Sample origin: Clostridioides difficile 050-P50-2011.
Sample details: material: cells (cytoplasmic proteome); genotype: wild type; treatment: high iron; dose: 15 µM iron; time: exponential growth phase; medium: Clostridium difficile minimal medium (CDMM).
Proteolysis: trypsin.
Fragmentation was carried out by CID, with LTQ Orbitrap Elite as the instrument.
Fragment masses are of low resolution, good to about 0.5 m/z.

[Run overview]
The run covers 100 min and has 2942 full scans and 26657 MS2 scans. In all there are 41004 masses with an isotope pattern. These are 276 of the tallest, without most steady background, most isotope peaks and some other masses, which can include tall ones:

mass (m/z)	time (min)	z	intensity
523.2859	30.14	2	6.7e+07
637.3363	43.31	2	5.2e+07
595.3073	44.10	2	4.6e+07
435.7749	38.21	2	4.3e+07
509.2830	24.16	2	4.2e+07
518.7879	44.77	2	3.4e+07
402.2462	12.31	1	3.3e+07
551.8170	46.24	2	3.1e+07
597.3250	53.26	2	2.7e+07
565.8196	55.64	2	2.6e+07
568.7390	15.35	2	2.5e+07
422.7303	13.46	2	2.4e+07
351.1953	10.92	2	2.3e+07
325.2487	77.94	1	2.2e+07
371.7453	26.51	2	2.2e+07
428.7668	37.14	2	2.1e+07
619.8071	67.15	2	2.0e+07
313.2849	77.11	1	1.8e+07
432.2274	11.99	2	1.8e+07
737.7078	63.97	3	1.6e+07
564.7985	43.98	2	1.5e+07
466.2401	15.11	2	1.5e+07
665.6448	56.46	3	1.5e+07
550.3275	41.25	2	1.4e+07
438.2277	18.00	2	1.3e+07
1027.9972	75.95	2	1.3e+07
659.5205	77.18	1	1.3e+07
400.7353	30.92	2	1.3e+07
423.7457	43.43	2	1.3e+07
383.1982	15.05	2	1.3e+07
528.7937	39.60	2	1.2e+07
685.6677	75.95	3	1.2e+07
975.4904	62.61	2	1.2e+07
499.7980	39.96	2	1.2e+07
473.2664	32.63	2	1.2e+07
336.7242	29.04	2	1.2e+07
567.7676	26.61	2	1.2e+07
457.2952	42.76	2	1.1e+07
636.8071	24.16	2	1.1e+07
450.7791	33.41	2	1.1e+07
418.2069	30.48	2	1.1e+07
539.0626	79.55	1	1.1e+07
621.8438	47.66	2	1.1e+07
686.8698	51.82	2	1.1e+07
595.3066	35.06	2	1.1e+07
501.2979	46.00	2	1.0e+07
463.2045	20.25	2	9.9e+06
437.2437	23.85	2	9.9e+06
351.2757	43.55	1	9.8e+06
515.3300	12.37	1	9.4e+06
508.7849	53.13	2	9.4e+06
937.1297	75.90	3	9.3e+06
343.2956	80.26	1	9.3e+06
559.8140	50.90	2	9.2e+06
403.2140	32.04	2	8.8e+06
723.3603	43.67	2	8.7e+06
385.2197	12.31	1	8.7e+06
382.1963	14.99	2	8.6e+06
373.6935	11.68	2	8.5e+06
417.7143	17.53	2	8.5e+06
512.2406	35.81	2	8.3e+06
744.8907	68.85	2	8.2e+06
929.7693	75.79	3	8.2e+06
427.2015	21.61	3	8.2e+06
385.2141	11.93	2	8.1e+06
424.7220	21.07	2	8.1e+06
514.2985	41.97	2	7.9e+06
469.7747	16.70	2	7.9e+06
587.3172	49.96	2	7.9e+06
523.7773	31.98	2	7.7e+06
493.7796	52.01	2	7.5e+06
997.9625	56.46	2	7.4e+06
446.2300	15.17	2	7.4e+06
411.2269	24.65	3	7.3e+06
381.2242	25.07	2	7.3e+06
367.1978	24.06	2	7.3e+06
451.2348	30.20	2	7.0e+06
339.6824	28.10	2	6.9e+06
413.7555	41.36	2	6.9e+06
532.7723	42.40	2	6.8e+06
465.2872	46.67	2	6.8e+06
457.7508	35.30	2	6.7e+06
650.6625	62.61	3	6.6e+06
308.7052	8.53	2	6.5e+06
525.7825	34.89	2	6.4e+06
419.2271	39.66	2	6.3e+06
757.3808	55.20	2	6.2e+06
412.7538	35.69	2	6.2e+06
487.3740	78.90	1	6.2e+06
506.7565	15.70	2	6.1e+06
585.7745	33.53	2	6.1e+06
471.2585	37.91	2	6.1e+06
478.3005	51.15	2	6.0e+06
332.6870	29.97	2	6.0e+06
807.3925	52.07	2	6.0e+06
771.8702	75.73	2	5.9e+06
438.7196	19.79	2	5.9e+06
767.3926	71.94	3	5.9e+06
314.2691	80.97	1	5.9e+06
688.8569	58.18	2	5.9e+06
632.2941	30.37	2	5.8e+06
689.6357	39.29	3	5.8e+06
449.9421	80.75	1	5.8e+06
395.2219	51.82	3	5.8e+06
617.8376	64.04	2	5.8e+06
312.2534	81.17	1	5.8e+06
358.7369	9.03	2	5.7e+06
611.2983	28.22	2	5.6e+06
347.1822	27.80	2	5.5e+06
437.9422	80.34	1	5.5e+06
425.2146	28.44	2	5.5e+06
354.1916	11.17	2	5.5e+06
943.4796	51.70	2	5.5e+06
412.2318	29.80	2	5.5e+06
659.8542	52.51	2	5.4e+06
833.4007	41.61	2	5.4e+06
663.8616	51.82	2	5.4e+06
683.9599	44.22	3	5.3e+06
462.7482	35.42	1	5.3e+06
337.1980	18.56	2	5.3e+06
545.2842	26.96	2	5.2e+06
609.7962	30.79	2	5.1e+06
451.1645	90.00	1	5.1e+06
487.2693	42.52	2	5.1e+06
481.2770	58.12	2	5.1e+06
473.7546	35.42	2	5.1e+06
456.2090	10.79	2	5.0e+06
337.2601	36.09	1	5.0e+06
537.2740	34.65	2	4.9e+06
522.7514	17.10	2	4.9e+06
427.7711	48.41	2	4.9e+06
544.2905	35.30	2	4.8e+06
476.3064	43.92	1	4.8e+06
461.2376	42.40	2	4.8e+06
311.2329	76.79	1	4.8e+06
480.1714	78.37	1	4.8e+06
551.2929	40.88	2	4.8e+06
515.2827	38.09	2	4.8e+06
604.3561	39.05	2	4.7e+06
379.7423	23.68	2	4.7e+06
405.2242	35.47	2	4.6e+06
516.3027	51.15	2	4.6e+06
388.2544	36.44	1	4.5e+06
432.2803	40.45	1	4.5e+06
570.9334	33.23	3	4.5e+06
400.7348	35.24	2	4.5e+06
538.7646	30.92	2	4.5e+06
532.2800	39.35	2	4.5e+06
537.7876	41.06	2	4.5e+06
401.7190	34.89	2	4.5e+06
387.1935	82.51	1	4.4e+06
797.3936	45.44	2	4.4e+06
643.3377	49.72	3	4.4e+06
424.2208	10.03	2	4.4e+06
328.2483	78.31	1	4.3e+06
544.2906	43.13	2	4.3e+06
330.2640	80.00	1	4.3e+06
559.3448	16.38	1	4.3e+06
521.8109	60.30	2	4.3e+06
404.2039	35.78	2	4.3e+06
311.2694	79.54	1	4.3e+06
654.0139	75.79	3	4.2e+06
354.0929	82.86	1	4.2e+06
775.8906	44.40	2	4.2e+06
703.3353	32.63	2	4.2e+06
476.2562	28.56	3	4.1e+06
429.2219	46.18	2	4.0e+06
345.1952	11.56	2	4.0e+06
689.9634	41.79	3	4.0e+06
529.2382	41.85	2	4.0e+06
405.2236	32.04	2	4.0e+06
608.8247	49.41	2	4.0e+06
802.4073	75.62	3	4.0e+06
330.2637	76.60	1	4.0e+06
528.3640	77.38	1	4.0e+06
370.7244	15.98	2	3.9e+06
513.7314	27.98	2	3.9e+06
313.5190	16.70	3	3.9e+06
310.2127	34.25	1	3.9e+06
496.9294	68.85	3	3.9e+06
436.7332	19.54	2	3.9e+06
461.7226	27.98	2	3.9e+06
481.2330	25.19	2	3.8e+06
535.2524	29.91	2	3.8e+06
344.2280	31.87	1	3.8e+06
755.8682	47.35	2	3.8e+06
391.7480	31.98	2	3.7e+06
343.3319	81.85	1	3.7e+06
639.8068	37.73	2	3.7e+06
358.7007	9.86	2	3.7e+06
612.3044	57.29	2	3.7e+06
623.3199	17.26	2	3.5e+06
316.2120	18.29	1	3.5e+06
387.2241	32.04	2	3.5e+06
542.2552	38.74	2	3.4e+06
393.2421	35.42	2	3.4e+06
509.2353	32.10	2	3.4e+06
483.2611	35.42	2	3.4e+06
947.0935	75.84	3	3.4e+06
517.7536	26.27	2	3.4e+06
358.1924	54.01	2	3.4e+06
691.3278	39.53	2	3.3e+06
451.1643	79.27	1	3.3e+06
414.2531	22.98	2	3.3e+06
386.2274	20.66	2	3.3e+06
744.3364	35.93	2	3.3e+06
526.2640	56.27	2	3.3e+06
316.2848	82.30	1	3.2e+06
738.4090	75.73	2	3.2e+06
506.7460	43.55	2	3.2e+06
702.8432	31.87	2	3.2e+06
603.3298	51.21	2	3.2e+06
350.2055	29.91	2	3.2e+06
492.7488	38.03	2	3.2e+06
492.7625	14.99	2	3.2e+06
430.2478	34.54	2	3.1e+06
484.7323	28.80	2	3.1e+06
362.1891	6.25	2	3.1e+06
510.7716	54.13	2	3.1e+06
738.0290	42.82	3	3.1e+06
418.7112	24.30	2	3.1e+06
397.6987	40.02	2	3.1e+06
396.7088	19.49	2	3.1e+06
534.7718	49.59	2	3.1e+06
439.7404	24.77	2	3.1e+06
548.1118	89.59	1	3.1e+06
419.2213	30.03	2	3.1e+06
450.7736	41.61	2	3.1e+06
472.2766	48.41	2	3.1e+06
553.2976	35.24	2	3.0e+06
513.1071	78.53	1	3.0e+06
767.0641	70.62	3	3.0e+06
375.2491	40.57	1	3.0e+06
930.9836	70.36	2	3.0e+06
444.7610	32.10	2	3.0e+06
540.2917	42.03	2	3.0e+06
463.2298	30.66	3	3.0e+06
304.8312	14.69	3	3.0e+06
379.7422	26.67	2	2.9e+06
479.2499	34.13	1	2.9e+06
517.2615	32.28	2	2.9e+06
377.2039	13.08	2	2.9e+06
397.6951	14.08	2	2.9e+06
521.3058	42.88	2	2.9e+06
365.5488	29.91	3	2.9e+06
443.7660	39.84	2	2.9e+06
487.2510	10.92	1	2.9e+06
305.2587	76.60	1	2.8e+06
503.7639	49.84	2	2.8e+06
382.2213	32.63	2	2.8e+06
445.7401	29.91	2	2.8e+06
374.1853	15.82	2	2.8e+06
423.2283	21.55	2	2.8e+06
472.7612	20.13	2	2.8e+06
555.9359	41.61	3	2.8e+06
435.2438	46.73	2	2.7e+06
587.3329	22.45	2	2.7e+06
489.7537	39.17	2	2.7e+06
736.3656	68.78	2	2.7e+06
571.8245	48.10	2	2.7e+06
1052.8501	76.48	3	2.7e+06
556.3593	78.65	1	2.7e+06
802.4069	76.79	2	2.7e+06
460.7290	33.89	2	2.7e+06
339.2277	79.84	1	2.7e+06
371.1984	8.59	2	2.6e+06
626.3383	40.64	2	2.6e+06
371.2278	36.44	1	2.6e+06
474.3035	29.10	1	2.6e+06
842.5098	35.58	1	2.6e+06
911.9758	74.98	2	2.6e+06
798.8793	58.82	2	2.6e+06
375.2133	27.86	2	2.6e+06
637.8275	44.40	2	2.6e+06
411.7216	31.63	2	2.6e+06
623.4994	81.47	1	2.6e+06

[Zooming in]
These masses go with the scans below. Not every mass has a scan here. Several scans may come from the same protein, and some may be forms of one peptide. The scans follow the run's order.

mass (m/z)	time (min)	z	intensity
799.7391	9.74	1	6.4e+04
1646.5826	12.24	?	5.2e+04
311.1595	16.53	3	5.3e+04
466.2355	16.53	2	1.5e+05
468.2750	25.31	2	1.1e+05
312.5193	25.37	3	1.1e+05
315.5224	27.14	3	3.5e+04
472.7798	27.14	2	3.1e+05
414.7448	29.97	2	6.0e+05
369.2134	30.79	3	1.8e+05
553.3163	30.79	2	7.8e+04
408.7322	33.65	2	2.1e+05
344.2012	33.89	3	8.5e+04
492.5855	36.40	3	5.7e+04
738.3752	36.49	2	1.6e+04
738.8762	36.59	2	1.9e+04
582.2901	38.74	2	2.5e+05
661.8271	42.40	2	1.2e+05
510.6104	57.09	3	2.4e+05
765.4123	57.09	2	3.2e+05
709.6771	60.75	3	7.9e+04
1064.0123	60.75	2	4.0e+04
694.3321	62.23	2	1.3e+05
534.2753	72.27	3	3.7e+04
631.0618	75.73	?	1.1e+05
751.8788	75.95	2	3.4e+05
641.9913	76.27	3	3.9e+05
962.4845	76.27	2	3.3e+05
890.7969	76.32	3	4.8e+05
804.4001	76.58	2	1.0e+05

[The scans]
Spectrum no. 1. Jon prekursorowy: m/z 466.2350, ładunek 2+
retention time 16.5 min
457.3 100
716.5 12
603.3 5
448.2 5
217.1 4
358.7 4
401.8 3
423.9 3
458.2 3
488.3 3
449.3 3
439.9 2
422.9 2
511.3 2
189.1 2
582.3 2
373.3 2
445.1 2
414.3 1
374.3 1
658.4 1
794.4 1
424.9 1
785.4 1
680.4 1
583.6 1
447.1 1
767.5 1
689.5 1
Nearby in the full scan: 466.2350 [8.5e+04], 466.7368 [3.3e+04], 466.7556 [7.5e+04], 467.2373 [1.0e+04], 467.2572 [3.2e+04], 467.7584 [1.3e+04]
Matched peaks:
457.3: parent-H2O(2+)
401.8: y7(2+)
511.3: y4
Peptide: EGYAHNIK
Estimated probability: 99%
Source protein: DNA-directed RNA polymerase subunit beta' (rpoC, Q18CF3)

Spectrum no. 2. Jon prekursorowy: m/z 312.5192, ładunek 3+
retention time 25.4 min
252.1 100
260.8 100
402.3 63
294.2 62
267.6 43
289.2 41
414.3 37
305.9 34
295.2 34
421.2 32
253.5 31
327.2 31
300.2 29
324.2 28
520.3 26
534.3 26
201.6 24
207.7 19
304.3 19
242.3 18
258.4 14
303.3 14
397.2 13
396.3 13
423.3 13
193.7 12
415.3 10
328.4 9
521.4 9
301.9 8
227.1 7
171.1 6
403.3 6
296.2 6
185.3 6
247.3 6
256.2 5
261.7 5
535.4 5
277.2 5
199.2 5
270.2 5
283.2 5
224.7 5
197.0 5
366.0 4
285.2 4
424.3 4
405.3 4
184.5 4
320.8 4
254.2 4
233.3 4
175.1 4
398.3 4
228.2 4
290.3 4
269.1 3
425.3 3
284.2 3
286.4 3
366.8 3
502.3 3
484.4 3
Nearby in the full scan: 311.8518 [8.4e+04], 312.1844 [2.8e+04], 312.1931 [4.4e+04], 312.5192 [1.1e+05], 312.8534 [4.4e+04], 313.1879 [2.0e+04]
Matched peaks:
402.3: y3
294.2: a3
267.6: b5(2+)
289.2: y2
421.2: b4
324.2: b6(2+)
534.3: b5
201.6: y3(2+)
258.4: y4(2+)
535.4: b5 isotope
175.1: y1
Peptide: SHPVLLNR
Estimated probability: 98%
Source protein: DNA-directed RNA polymerase subunit beta' (rpoC, Q18CF3)

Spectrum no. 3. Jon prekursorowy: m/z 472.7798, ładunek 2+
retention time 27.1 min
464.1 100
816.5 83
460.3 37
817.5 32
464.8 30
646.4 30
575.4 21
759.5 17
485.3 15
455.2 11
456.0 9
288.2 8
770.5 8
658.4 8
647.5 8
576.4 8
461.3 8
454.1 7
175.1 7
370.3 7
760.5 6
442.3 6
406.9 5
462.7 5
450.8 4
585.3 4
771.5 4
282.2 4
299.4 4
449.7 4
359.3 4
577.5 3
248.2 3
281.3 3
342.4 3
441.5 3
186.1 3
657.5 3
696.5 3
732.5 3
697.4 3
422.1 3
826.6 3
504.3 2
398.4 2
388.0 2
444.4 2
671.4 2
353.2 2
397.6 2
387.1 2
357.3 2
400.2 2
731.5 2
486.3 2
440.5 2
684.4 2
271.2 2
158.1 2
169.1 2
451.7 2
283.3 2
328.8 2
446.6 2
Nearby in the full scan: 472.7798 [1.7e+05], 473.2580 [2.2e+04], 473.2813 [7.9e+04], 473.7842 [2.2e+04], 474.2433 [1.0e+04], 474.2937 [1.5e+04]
Matched peaks:
464.1: parent-H2O(2+)
816.5: y8
460.3: y4
817.5: y8 isotope
646.4: y6
575.4: y5
759.5: y7
485.3: b5
288.2: y2
770.5: b8
647.5: y6 isotope
576.4: y5 isotope
461.3: y4 isotope
175.1: y1
370.3: b4
760.5: y7 isotope
442.3: y4-H2O
771.5: b8 isotope
282.2: b3-NH3
299.4: b3
359.3: y3
281.3: b3-H2O
186.1: b2
657.5: b7
353.2: b4-NH3
486.3: b5 isotope
Peptide: KGLADTAIR
Estimated probability: 99%
Source protein: DNA-directed RNA polymerase subunit beta' (rpoC, Q18CF3)

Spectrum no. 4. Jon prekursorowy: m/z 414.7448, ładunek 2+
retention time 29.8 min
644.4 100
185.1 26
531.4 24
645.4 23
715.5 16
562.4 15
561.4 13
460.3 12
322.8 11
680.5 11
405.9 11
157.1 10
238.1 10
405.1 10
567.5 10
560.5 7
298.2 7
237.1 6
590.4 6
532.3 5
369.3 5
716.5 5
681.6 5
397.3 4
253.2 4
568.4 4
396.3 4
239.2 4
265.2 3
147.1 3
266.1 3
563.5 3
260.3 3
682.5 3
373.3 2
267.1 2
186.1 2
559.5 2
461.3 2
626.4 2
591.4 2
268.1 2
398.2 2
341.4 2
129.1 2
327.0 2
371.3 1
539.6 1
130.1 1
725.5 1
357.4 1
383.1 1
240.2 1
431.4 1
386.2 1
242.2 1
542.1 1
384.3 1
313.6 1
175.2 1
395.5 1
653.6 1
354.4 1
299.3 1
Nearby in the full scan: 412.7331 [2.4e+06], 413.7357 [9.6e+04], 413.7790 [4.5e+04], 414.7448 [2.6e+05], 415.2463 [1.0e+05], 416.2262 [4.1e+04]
Matched peaks:
644.4: y6
185.1: b2
531.4: y5
645.4: y6 isotope
715.5: y7
460.3: y4
322.8: y6(2+)
405.9: parent-H2O(2+)
157.1: a2
298.2: b3
532.3: y5 isotope
369.3: b4
716.5: y7 isotope
147.1: y1
373.3: y3
461.3: y4 isotope
Peptide: IALASPEK
Estimated probability: 99%
Source protein: DNA-directed RNA polymerase subunit beta' (rpoC, Q18CF3)

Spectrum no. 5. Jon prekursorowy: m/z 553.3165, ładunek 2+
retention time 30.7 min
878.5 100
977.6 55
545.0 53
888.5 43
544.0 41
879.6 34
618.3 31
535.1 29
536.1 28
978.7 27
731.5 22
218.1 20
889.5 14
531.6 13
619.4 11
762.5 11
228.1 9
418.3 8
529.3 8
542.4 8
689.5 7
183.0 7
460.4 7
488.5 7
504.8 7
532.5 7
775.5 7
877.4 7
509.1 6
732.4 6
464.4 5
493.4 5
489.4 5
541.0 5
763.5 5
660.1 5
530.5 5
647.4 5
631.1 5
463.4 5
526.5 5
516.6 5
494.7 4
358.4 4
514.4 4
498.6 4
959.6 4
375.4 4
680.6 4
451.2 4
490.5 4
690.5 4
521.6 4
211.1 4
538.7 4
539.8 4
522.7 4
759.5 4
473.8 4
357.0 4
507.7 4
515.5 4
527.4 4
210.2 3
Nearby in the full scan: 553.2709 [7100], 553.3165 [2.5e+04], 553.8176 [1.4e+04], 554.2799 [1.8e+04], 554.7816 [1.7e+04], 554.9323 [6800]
Matched peaks:
878.5: y8
977.6: y9
888.5: b8
544.0: parent-H2O(2+)
879.6: y8 isotope
618.3: y6
978.7: y9 isotope
731.5: y7
218.1: y2
889.5: b8 isotope
619.4: y6 isotope
228.1: b2
418.3: y4
529.3: y5-H2O
542.4: b5-NH3
460.4: a4
488.5: b4
732.4: y7 isotope
358.4: b3-NH3
375.4: b3
211.1: b2-NH3
759.5: b7
210.2: b2-H2O
Peptide: KVFIAEAEAK
Estimated probability: 99%
Source protein: DNA-directed RNA polymerase subunit beta' (rpoC, Q18CF3)

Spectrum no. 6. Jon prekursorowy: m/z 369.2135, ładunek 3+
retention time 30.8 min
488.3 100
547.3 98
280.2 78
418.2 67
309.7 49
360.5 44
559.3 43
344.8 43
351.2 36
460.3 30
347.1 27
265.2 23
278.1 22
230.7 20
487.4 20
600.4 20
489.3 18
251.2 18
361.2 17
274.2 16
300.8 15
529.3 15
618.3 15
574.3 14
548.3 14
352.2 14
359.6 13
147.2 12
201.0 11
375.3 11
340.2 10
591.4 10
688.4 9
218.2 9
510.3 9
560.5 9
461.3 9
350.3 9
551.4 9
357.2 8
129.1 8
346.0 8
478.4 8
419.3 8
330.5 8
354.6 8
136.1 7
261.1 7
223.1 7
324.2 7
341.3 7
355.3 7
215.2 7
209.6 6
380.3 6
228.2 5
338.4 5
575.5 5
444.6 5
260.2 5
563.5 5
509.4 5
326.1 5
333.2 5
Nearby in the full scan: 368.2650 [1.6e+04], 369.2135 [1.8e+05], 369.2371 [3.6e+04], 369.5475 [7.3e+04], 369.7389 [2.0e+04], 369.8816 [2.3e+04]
Same neutral mass as scan 5, in a different charge state and at about the same time. Recurring here: scan 5's b2, b3, b4, y2, y4 and y6.
Matched peaks:
488.3: b4
547.3: y5
280.2: b5(2+)
418.2: y4
309.7: y6(2+)
559.3: b5
344.8: b6(2+)
347.1: y3
274.2: y5(2+)
618.3: y6
548.3: y5 isotope
147.2: y1
375.3: b3
688.4: b6
218.2: y2
560.5: b5 isotope
357.2: b3-H2O or y7-H2O(2+)
129.1: y1-H2O
419.3: y4 isotope
209.6: y4(2+)
380.3: b7(2+)
228.2: b2
Peptide: KVFIAEAEAK
Estimated probability: 99%
Source protein: DNA-directed RNA polymerase subunit beta' (rpoC, Q18CF3)

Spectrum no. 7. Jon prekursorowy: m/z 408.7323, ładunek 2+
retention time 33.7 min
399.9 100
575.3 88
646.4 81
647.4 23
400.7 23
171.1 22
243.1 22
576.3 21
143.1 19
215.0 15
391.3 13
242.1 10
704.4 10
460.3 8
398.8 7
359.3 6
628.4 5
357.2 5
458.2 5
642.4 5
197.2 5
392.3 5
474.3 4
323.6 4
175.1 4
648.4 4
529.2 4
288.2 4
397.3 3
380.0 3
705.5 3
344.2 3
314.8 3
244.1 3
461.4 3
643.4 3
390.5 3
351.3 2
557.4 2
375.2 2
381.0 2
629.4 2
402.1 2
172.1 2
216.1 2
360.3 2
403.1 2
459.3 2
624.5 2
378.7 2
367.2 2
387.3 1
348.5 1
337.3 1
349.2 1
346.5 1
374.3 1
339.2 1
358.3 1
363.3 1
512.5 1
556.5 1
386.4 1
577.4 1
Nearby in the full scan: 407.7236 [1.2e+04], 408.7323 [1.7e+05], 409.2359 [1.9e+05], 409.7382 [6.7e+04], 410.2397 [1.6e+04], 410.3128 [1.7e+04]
Compared with scan 3, the neutral mass is about 128.10 Da lighter. Recurring here: scan 3's y1, y2, y3, y4, y5 and y6. Shifted by that mass: scan 3's b3 to 171.1 (b2 here), b4 to 242.1 (b3 here), b5 to 357.2 (b4 here), b7 to 529.2 (b6 here), b8 to 642.4 (b7 here).
Matched peaks:
399.9: parent-H2O(2+)
575.3: y5
646.4: y6
647.4: y6 isotope
171.1: b2
576.3: y5 isotope
143.1: a2
242.1: b3
460.3: y4
359.3: y3
628.4: y6-H2O
357.2: b4
458.2: b5
642.4: b7
323.6: y6(2+)
175.1: y1
529.2: b6
288.2: y2
461.4: y4 isotope
643.4: b7 isotope
629.4: y6-H2O isotope
360.3: y3 isotope
459.3: b5 isotope
358.3: b4 isotope
Peptide: GLADTAIR
Estimated probability: 99%
Source protein: DNA-directed RNA polymerase subunit beta' (rpoC, Q18CF3)

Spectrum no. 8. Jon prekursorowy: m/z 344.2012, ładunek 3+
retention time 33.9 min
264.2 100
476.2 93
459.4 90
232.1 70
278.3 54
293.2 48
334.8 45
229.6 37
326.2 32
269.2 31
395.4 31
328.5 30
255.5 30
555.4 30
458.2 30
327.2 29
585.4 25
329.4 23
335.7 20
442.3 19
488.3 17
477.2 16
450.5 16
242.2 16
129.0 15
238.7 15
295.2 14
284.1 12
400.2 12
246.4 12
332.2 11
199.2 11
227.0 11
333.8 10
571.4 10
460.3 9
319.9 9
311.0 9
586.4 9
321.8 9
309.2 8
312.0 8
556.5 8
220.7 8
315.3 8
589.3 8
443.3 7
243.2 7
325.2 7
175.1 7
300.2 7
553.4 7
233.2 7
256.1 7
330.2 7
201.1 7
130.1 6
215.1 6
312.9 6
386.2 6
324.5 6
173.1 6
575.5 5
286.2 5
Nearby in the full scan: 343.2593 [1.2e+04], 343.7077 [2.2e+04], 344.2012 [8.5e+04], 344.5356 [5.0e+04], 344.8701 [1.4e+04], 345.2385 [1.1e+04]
Matched peaks:
476.2: y4
459.4: y8(2+)
232.1: y2
278.3: b5(2+)
395.4: y7(2+)
555.4: b5
442.3: b4
477.2: y4 isotope
242.2: b2
238.7: y4(2+)
295.2: y5(2+)
400.2: b7(2+)
556.5: b5 isotope
589.3: y5
443.3: b4 isotope
175.1: y1
215.1: y2-NH3
Peptide: LKVTLEDGR
Estimated probability: 99%
Source protein: DNA-directed RNA polymerase subunit beta' (rpoC, Q18CF3)

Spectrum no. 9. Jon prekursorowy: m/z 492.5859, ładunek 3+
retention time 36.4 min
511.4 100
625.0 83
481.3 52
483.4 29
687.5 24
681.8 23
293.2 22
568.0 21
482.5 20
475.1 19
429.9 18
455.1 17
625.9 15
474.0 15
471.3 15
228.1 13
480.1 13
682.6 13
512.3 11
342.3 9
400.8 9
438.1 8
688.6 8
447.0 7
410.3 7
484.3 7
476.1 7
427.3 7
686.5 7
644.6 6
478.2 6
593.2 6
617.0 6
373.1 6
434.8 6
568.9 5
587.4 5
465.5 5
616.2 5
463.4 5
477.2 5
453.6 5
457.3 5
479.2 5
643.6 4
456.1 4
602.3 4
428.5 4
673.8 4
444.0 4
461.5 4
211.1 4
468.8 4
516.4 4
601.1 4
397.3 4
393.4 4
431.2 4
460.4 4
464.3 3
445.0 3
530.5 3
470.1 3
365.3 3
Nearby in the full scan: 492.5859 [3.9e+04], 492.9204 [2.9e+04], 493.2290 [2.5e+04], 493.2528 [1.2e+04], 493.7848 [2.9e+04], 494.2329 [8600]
Matched peaks:
511.4: y9(2+)
625.0: y11(2+)
681.8: y12(2+)
568.0: y10(2+)
475.1: b8(2+)
429.9: y8(2+)
455.1: b4 or y12(3+)
228.1: b2 or y2-H2O
342.3: b3
Peptide: LNNIYIM[+15.9949]AHSGAR
Estimated probability: 99%
Source protein: DNA-directed RNA polymerase subunit beta' (rpoC, Q18CF3)

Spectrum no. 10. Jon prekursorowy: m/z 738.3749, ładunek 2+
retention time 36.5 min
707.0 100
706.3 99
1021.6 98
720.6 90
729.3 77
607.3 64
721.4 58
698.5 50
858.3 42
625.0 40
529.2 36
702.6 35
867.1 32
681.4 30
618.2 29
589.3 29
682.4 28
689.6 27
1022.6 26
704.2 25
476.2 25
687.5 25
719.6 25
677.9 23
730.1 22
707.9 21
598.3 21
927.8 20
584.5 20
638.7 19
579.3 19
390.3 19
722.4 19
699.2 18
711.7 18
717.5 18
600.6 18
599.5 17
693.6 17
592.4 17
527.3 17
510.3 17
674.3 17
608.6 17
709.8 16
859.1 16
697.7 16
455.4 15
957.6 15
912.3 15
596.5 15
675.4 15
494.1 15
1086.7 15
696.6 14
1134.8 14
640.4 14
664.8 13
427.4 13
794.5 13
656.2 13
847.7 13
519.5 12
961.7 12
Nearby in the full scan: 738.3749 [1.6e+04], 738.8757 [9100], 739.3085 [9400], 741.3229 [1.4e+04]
Matched peaks:
1021.6: y9
729.3: parent-H2O(2+)
858.3: y8
625.0: y11(2+)
618.2: b5
1022.6: y9 isotope
598.3: y6
390.3: y4
527.3: y5
859.1: y8 isotope
1086.7: b9
Peptide: LNNIYIM[+15.9949]AHSGAR
Estimated probability: 99%
Source protein: DNA-directed RNA polymerase subunit beta' (rpoC, Q18CF3)

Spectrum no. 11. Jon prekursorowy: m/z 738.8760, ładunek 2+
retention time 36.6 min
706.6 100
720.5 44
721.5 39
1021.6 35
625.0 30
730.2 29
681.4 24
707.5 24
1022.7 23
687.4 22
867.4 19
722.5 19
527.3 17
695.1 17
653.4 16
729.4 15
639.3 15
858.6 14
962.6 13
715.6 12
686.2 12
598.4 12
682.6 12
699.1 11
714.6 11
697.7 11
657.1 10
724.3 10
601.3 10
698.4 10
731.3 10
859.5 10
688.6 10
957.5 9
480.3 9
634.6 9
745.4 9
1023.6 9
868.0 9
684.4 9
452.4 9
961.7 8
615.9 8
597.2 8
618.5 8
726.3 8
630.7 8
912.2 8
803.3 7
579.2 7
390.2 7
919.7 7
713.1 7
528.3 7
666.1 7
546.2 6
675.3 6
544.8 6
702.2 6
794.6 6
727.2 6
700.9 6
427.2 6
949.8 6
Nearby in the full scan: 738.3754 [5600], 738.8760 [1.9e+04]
Matched peaks:
1021.6: y9
625.0: y11(2+)
1022.7: y9 isotope
527.3: y5
729.4: parent-H2O(2+)
858.6: y8
598.4: y6
601.3: b5-NH3
745.4: y7
618.5: b5
390.2: y4
528.3: y5 isotope
Peptide: LNNIYIM[+15.9949]AHSGAR selected as M+1
Estimated probability: 99%
Source protein: DNA-directed RNA polymerase subunit beta' (rpoC, Q18CF3)

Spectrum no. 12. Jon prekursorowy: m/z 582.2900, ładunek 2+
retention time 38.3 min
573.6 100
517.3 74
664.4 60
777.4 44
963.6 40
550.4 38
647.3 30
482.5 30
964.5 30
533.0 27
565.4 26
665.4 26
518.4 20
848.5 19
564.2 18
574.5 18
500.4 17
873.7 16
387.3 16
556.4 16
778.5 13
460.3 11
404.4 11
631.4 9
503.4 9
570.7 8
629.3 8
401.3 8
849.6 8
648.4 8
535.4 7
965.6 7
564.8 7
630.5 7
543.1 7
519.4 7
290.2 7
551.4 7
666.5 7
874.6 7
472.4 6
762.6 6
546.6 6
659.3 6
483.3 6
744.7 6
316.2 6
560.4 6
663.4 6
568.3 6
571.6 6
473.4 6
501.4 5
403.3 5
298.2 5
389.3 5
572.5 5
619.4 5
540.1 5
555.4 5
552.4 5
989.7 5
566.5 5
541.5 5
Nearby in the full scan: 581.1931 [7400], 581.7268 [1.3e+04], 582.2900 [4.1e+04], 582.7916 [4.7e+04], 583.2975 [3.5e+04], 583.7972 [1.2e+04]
Matched peaks:
573.6: parent-H2O(2+)
517.3: y5
664.4: y6
777.4: y7
963.6: y9
647.3: b6
482.5: y9(2+) or b5-H2O
964.5: y9 isotope
533.0: y10(2+)
665.4: y6 isotope
518.4: y5 isotope
848.5: y8
500.4: b5
387.3: b4
778.5: y7 isotope
460.3: y4
629.3: b6-H2O
849.6: y8 isotope
648.4: b6 isotope
290.2: y2
316.2: b3
501.4: b5 isotope
403.3: y3
298.2: b3-H2O
389.3: y7(2+)
619.4: a6
989.7: b10
Peptide: VTDALM[+15.9949]GGLDR
Estimated probability: 99%
Source protein: DNA-directed RNA polymerase subunit beta' (rpoC, Q18CF3)

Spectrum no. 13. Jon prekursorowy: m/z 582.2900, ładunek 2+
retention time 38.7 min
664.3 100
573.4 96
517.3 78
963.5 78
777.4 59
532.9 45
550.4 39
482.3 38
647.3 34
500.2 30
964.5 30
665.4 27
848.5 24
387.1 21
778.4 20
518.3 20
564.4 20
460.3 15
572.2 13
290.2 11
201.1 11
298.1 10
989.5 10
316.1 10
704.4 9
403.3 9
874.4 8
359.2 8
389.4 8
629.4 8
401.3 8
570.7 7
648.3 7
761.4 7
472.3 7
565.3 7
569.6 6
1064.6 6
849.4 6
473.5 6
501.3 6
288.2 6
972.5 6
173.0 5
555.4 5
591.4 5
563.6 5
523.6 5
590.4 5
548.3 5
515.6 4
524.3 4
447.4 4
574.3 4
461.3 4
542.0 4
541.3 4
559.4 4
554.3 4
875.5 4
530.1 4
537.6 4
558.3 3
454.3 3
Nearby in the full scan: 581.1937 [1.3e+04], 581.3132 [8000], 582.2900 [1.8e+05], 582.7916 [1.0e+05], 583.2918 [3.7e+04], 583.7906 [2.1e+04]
Same precursor as scan 12 and at about the same time. Shared peaks include scan 12's y4, y5, y6, y7, y7(2+), y8, y9 and y10(2+).
Matched peaks:
664.3: y6
573.4: parent-H2O(2+)
517.3: y5
963.5: y9
777.4: y7
532.9: y10(2+)
482.3: y9(2+) or b5-H2O
647.3: b6
500.2: b5
964.5: y9 isotope
665.4: y6 isotope
848.5: y8
387.1: b4
778.4: y7 isotope
518.3: y5 isotope
460.3: y4
290.2: y2
201.1: b2
298.1: b3-H2O
989.5: b10
316.1: b3
704.4: b7
403.3: y3
874.4: b9
359.2: a4
389.4: y7(2+)
629.4: b6-H2O
648.3: b6 isotope
761.4: b8
472.3: a5
1064.6: y10
849.4: y8 isotope
501.3: b5 isotope
288.2: a3
461.3: y4 isotope
875.5: b9 isotope
Peptide: VTDALM[+15.9949]GGLDR
Estimated probability: 99%
Source protein: DNA-directed RNA polymerase subunit beta' (rpoC, Q18CF3)

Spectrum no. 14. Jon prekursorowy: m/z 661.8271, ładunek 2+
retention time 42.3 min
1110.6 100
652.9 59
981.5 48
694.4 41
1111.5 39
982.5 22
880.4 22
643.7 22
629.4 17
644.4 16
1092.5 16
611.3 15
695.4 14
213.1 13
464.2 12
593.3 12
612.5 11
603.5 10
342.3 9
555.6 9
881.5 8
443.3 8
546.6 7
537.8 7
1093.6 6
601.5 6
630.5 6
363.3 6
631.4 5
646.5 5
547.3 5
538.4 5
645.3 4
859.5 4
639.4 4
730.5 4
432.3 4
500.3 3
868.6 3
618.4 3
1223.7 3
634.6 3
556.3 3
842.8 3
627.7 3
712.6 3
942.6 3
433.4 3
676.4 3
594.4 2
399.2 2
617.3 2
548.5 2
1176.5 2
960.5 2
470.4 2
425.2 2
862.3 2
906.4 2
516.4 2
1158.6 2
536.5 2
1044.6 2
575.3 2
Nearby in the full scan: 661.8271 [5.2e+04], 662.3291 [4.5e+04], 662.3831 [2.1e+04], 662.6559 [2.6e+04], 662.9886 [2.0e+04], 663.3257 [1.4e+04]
Matched peaks:
1110.6: y9
652.9: parent-H2O(2+)
981.5: y8
694.4: y6
1111.5: y9 isotope
982.5: y8 isotope
880.4: y7
629.4: b5
1092.5: y9-H2O
611.3: b5-H2O
695.4: y6 isotope
213.1: b2
464.2: y4
593.3: y5
603.5: y10-H2O(2+)
342.3: b3
881.5: y7 isotope
443.3: b4
601.5: a5
630.5: b5 isotope
363.3: y3
859.5: b7
730.5: b6
1223.7: y10
676.4: y6-H2O
594.4: y5 isotope
1176.5: b10
960.5: b8
425.2: b4-H2O
1158.6: b10-H2O
575.3: y5-H2O
Peptide: VIETWTETTDK
Estimated probability: 99%
Source protein: DNA-directed RNA polymerase subunit beta' (rpoC, Q18CF3)

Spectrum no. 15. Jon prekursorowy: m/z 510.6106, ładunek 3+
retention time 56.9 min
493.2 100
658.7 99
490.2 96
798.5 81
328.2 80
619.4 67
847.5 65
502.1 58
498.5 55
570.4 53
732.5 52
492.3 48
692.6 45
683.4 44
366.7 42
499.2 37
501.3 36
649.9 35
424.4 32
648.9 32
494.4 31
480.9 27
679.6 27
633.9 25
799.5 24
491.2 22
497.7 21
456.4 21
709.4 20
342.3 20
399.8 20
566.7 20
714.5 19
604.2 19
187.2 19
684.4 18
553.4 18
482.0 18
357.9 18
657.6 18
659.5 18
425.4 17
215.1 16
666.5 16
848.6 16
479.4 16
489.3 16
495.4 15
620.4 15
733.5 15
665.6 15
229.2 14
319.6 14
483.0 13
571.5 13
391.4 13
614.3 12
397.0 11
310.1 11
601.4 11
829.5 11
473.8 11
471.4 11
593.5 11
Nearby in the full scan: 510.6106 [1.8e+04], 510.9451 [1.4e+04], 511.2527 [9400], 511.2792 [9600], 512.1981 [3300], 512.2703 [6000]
Matched peaks:
658.7: y11(2+)
490.2: y4
798.5: b7
328.2: b3
619.4: y5
847.5: y7
570.4: b5
732.5: y6
692.6: b12(2+)
683.4: b6
366.7: y6(2+)
424.4: y7(2+)
648.9: b11(2+)
480.9: y8(2+)
799.5: b7 isotope
491.2: y4 isotope
456.4: b4 or b8(2+)
342.3: b6(2+)
399.8: b7(2+)
187.2: a2
684.4: b6 isotope
553.4: b5-NH3
215.1: b2
848.6: y7 isotope
620.4: y5 isotope
733.5: y6 isotope
571.5: b5 isotope
Peptide: TLLQNIDLEQQSK
Estimated probability: 99%
Source protein: DNA-directed RNA polymerase subunit beta' (rpoC, Q18CF3)

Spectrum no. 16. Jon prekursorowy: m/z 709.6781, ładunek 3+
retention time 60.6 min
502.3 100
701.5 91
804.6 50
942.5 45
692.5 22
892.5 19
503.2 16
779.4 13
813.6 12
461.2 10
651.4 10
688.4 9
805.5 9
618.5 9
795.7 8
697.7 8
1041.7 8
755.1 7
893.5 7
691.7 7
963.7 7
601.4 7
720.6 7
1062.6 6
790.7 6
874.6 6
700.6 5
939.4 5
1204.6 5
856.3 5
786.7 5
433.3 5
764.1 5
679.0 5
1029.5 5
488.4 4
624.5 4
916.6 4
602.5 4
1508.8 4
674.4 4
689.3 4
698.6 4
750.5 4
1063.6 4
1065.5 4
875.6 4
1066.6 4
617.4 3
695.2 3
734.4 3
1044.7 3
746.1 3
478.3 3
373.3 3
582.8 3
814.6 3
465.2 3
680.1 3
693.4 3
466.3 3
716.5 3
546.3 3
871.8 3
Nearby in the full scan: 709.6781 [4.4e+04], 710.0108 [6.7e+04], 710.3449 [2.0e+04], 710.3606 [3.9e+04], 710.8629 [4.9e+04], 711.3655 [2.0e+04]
Matched peaks:
502.3: y4
804.6: b16-H2O(2+)
692.5: b7
892.5: b9
503.2: y4 isotope
813.6: b16(2+)
688.4: y6
618.5: y11(2+)
893.5: b9 isotope
963.7: b10
601.4: y5
720.6: b14(2+)
1062.6: b11
874.6: b9-H2O
764.1: b15(2+)
674.4: b7-H2O
689.3: y6 isotope
1063.6: b11 isotope
1065.5: y9
875.6: b9-H2O isotope
1044.7: b11-H2O
582.8: y10(2+)
465.2: b4
693.4: b7 isotope
Peptide: YSTLGGITVAVDDM[+15.9949]SVPEEK
Estimated probability: 90%
Source protein: DNA-directed RNA polymerase subunit beta' (rpoC, Q18CF3)

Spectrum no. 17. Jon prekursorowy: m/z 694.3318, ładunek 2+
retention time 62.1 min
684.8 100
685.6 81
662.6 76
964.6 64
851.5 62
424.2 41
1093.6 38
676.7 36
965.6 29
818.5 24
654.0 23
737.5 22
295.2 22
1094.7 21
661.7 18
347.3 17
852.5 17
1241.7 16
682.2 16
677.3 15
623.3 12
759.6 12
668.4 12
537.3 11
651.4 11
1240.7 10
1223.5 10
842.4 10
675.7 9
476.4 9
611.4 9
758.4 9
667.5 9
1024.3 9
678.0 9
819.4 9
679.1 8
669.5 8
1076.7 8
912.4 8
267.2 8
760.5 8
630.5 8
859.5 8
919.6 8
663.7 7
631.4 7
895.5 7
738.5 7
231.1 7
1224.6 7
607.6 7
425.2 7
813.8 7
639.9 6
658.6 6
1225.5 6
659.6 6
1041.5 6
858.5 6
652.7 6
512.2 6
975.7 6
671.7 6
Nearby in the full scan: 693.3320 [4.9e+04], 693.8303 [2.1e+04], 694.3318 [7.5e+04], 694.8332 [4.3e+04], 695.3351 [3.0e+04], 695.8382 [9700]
Matched peaks:
964.6: y8
851.5: y7
424.2: b3
1093.6: y9
965.6: y8 isotope
737.5: y6
295.2: b2
1094.7: y9 isotope
347.3: y3
852.5: y7 isotope
1241.7: b10
623.3: y5 or a5
537.3: b4
651.4: b5
1240.7: y10
1223.5: b10-H2O
476.4: y4
1076.7: y9-NH3
912.4: b7
267.2: a2
895.5: b7-NH3
738.5: y6 isotope
425.2: b3 isotope
1041.5: b8
Peptide: M[+15.9949]FELNNFESIK
Estimated probability: 99%
Source protein: DNA-directed RNA polymerase subunit beta' (rpoC, Q18CF3)

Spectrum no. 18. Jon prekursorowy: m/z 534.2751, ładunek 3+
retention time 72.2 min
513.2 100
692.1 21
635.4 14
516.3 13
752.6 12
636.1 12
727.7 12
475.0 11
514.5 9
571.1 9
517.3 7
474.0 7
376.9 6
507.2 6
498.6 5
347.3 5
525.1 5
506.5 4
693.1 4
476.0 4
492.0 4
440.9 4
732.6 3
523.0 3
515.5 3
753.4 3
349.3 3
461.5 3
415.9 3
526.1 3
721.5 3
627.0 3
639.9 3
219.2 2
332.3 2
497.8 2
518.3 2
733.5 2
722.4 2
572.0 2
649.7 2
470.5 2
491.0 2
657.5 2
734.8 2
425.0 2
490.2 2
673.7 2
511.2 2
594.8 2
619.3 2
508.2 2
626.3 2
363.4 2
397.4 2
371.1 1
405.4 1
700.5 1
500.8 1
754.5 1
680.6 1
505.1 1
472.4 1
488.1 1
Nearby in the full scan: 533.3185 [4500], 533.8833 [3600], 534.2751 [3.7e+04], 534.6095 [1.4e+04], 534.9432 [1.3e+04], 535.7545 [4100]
Matched peaks:
692.1: y11(2+)
635.4: y10(2+)
752.6: y6
727.7: y12(2+) or b12(2+)
571.1: y9(2+)
376.9: y6(2+)
440.9: y7(2+)
753.4: y6 isotope
721.5: b6
219.2: b2
332.3: b3
Peptide: M[+15.9949]ALELFKPFVM[+15.9949]DK
Estimated probability: 99%
Source protein: DNA-directed RNA polymerase subunit beta' (rpoC, Q18CF3)

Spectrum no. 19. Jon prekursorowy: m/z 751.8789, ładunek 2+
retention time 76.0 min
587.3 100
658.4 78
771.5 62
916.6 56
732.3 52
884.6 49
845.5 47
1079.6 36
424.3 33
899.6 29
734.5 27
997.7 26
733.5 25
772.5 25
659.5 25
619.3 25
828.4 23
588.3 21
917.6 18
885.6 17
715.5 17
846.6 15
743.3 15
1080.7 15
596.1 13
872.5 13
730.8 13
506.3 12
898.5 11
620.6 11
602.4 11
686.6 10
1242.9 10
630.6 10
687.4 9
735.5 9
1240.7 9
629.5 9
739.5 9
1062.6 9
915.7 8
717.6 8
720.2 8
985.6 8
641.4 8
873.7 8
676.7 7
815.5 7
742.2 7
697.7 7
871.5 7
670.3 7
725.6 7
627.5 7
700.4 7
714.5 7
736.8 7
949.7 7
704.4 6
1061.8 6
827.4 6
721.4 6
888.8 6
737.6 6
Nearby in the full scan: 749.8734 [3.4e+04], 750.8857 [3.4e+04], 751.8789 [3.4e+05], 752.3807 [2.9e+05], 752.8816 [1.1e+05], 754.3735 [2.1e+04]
Matched peaks:
587.3: y4
658.4: y5
771.5: y6
916.6: b8
732.3: b6
884.6: y7
845.5: b7
1079.6: b9
424.3: y3
899.6: b8-NH3
997.7: y8
733.5: b6 isotope
772.5: y6 isotope
659.5: y5 isotope
619.3: b5
828.4: b7-NH3
588.3: y4 isotope
917.6: b8 isotope
885.6: y7 isotope
715.5: b6-NH3
846.6: b7 isotope
1080.7: b9 isotope
506.3: b4
898.5: b8-H2O
602.4: b5-NH3
1240.7: y10
1062.6: b9-NH3
641.4: y5-NH3
704.4: a6
Peptide: DFNELLLAYYNK
Estimated probability: 99%
Source protein: DNA-directed RNA polymerase subunit beta' (rpoC, Q18CF3)

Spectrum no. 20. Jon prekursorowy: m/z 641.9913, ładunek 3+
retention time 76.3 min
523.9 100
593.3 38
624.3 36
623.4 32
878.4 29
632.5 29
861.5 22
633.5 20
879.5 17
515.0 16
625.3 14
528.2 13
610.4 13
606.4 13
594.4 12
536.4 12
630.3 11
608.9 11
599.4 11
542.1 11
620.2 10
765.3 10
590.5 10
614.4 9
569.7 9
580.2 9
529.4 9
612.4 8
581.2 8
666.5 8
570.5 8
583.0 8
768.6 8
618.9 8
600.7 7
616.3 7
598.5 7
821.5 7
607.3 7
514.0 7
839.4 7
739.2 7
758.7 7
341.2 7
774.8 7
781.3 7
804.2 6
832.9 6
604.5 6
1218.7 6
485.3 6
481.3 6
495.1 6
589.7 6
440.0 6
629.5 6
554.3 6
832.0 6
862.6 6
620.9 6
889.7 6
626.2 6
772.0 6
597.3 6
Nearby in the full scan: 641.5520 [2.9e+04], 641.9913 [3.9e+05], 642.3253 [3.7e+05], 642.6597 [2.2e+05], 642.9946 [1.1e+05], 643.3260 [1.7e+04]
Matched peaks:
523.9: y9(2+)
593.3: y5
623.4: a5
878.4: b7
861.5: b7-NH3
879.5: b7 isotope
594.4: y5 isotope
536.4: y4
765.3: b6
580.2: y10(2+)
666.5: b11(2+)
821.5: y7
1218.7: b10
862.6: b7-NH3 isotope
Peptide: FIFNENIPQDLGFVDR
Estimated probability: 99%
Source protein: DNA-directed RNA polymerase subunit beta' (rpoC, Q18CF3)

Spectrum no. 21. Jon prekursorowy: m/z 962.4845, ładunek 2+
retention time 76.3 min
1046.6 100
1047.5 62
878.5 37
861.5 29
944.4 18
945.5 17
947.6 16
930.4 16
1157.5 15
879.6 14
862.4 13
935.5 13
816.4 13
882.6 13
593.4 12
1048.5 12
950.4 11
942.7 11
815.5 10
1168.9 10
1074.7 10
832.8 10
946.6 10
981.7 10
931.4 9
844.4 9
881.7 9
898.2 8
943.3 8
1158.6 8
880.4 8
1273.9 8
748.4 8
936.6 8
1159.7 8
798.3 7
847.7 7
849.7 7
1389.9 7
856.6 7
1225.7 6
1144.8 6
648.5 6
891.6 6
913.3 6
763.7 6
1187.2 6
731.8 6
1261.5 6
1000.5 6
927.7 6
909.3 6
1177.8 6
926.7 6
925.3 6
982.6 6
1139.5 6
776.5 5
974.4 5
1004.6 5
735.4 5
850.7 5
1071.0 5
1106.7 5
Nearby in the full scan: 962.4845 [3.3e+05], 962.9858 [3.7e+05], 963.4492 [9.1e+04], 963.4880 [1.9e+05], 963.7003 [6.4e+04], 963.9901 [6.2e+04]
Matched peaks:
1046.6: y9
1047.5: y9 isotope
878.5: b7
861.5: b7-NH3
947.6: a8
879.6: b7 isotope
862.4: b7-NH3 isotope
593.4: y5
832.8: y14(2+)
748.4: b6-NH3
Peptide: FIFNENIPQDLGFVDR
Estimated probability: 90%
Source protein: DNA-directed RNA polymerase subunit beta' (rpoC, Q18CF3)

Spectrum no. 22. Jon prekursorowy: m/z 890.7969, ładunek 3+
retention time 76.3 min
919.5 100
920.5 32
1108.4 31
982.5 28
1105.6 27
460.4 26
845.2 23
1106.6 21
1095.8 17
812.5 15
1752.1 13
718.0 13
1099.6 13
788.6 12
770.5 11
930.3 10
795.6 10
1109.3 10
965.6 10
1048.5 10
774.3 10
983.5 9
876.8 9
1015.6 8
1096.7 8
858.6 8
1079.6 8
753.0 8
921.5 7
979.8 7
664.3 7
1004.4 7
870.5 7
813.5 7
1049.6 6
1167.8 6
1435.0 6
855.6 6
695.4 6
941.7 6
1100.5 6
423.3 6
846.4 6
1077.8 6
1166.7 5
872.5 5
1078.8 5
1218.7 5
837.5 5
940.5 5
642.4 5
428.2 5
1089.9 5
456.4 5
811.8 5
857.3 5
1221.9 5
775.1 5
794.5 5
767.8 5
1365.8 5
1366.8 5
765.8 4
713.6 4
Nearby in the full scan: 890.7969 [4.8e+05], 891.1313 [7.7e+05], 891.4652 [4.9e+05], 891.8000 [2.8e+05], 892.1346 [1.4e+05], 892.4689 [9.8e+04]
Matched peaks:
919.5: y8
920.5: y8 isotope
1108.4: y22(2+)
982.5: b10
1105.6: y10
460.4: y8(2+)
845.2: y16(2+)
1106.6: y10 isotope
1095.8: b11
1752.1: b18
788.6: y15(2+)
930.3: y18(2+)
965.6: b10-NH3
1048.5: y9
774.3: b16-H2O(2+)
983.5: b10 isotope
876.8: b18(2+)
1096.7: b11 isotope
1079.6: y21(2+)
753.0: y14(2+)
979.8: y19(2+)
664.3: y5
1049.6: y9 isotope
695.4: b7-H2O
423.3: y3
1166.7: b12
1218.7: y11
642.4: b6
428.2: a4
456.4: b4
1221.9: y24(2+)
794.5: b8-H2O
1365.8: b14
1366.8: b14 isotope
Peptide: EVNIGEAVGIIAAQSIGEPGTQLTM[+15.9949]R
Estimated probability: 99%
Source protein: DNA-directed RNA polymerase subunit beta' (rpoC, Q18CF3)

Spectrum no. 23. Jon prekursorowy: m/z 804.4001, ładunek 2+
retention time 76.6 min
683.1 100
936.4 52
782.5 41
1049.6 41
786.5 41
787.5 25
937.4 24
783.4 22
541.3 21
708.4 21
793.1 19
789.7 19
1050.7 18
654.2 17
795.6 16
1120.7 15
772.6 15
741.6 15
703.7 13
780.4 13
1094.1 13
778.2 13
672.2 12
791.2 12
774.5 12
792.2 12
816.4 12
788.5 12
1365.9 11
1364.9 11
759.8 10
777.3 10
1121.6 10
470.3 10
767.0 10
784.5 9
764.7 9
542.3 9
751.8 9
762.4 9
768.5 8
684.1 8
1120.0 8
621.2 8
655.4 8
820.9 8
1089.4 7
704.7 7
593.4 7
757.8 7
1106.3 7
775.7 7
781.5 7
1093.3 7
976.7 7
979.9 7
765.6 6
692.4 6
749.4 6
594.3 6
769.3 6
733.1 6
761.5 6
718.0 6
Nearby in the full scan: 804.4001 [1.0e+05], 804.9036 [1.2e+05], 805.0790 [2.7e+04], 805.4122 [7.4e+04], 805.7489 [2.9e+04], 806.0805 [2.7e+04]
Matched peaks:
683.1: y12(2+)
936.4: y8
1049.6: y9
937.4: y8 isotope
541.3: b5-H2O
708.4: y6
1050.7: y9 isotope
654.2: b6-H2O
795.6: parent-H2O(2+)
1120.7: y10
672.2: b6
1365.9: y12 isotope
1364.9: y12
1121.6: y10 isotope
470.3: b4-H2O
593.4: y5
Peptide: ENPFALEVDFLADK
Estimated probability: 90%
Source protein: DNA-directed RNA polymerase subunit beta' (rpoC, Q18CF3)

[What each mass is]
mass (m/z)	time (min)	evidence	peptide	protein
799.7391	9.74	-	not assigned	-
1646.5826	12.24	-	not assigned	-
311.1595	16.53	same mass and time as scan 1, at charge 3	EGYAHNIK	rpoC
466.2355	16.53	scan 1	EGYAHNIK	rpoC
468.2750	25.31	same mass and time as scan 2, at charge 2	SHPVLLNR	rpoC
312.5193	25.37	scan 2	SHPVLLNR	rpoC
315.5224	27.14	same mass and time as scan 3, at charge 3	KGLADTAIR	rpoC
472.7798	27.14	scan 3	KGLADTAIR	rpoC
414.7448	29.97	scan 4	IALASPEK	rpoC
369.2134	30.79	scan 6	KVFIAEAEAK	rpoC
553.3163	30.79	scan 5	KVFIAEAEAK	rpoC
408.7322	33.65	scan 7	GLADTAIR	rpoC
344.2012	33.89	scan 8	LKVTLEDGR	rpoC
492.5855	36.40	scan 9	LNNIYIM[+15.9949]AHSGAR	rpoC
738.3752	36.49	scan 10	LNNIYIM[+15.9949]AHSGAR	rpoC
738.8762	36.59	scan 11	LNNIYIM[+15.9949]AHSGAR selected as M+1	rpoC
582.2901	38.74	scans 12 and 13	VTDALM[+15.9949]GGLDR	rpoC
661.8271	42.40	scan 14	VIETWTETTDK	rpoC
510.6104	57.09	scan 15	TLLQNIDLEQQSK	rpoC
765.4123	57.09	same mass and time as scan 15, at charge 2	TLLQNIDLEQQSK	rpoC
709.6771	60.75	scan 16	YSTLGGITVAVDDM[+15.9949]SVPEEK	rpoC
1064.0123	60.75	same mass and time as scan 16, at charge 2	YSTLGGITVAVDDM[+15.9949]SVPEEK	rpoC
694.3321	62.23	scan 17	M[+15.9949]FELNNFESIK	rpoC
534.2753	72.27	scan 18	M[+15.9949]ALELFKPFVM[+15.9949]DK	rpoC
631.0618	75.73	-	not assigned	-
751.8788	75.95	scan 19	DFNELLLAYYNK	rpoC
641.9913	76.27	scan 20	FIFNENIPQDLGFVDR	rpoC
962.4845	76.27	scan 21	FIFNENIPQDLGFVDR	rpoC
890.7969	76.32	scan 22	EVNIGEAVGIIAAQSIGEPGTQLTM[+15.9949]R	rpoC
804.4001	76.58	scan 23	ENPFALEVDFLADK	rpoC

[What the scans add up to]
- Scans 1, 2, 3, 4, 5, 6, 7, 8, 9, 10, 11, 12, 13, 14, 15, 16, 17, 18, 19, 20, 21, 22 and 23: 18 peptides of DNA-directed RNA polymerase subunit beta' (rpoC, Q18CF3). These scans cover residues 1-19, 177-189, 361-373, 377-384, 407-414, 519-530, 540-548, 559-574, 576-589, 622-651, 673-707, 757-765 and 884-909 of its 1161 residues.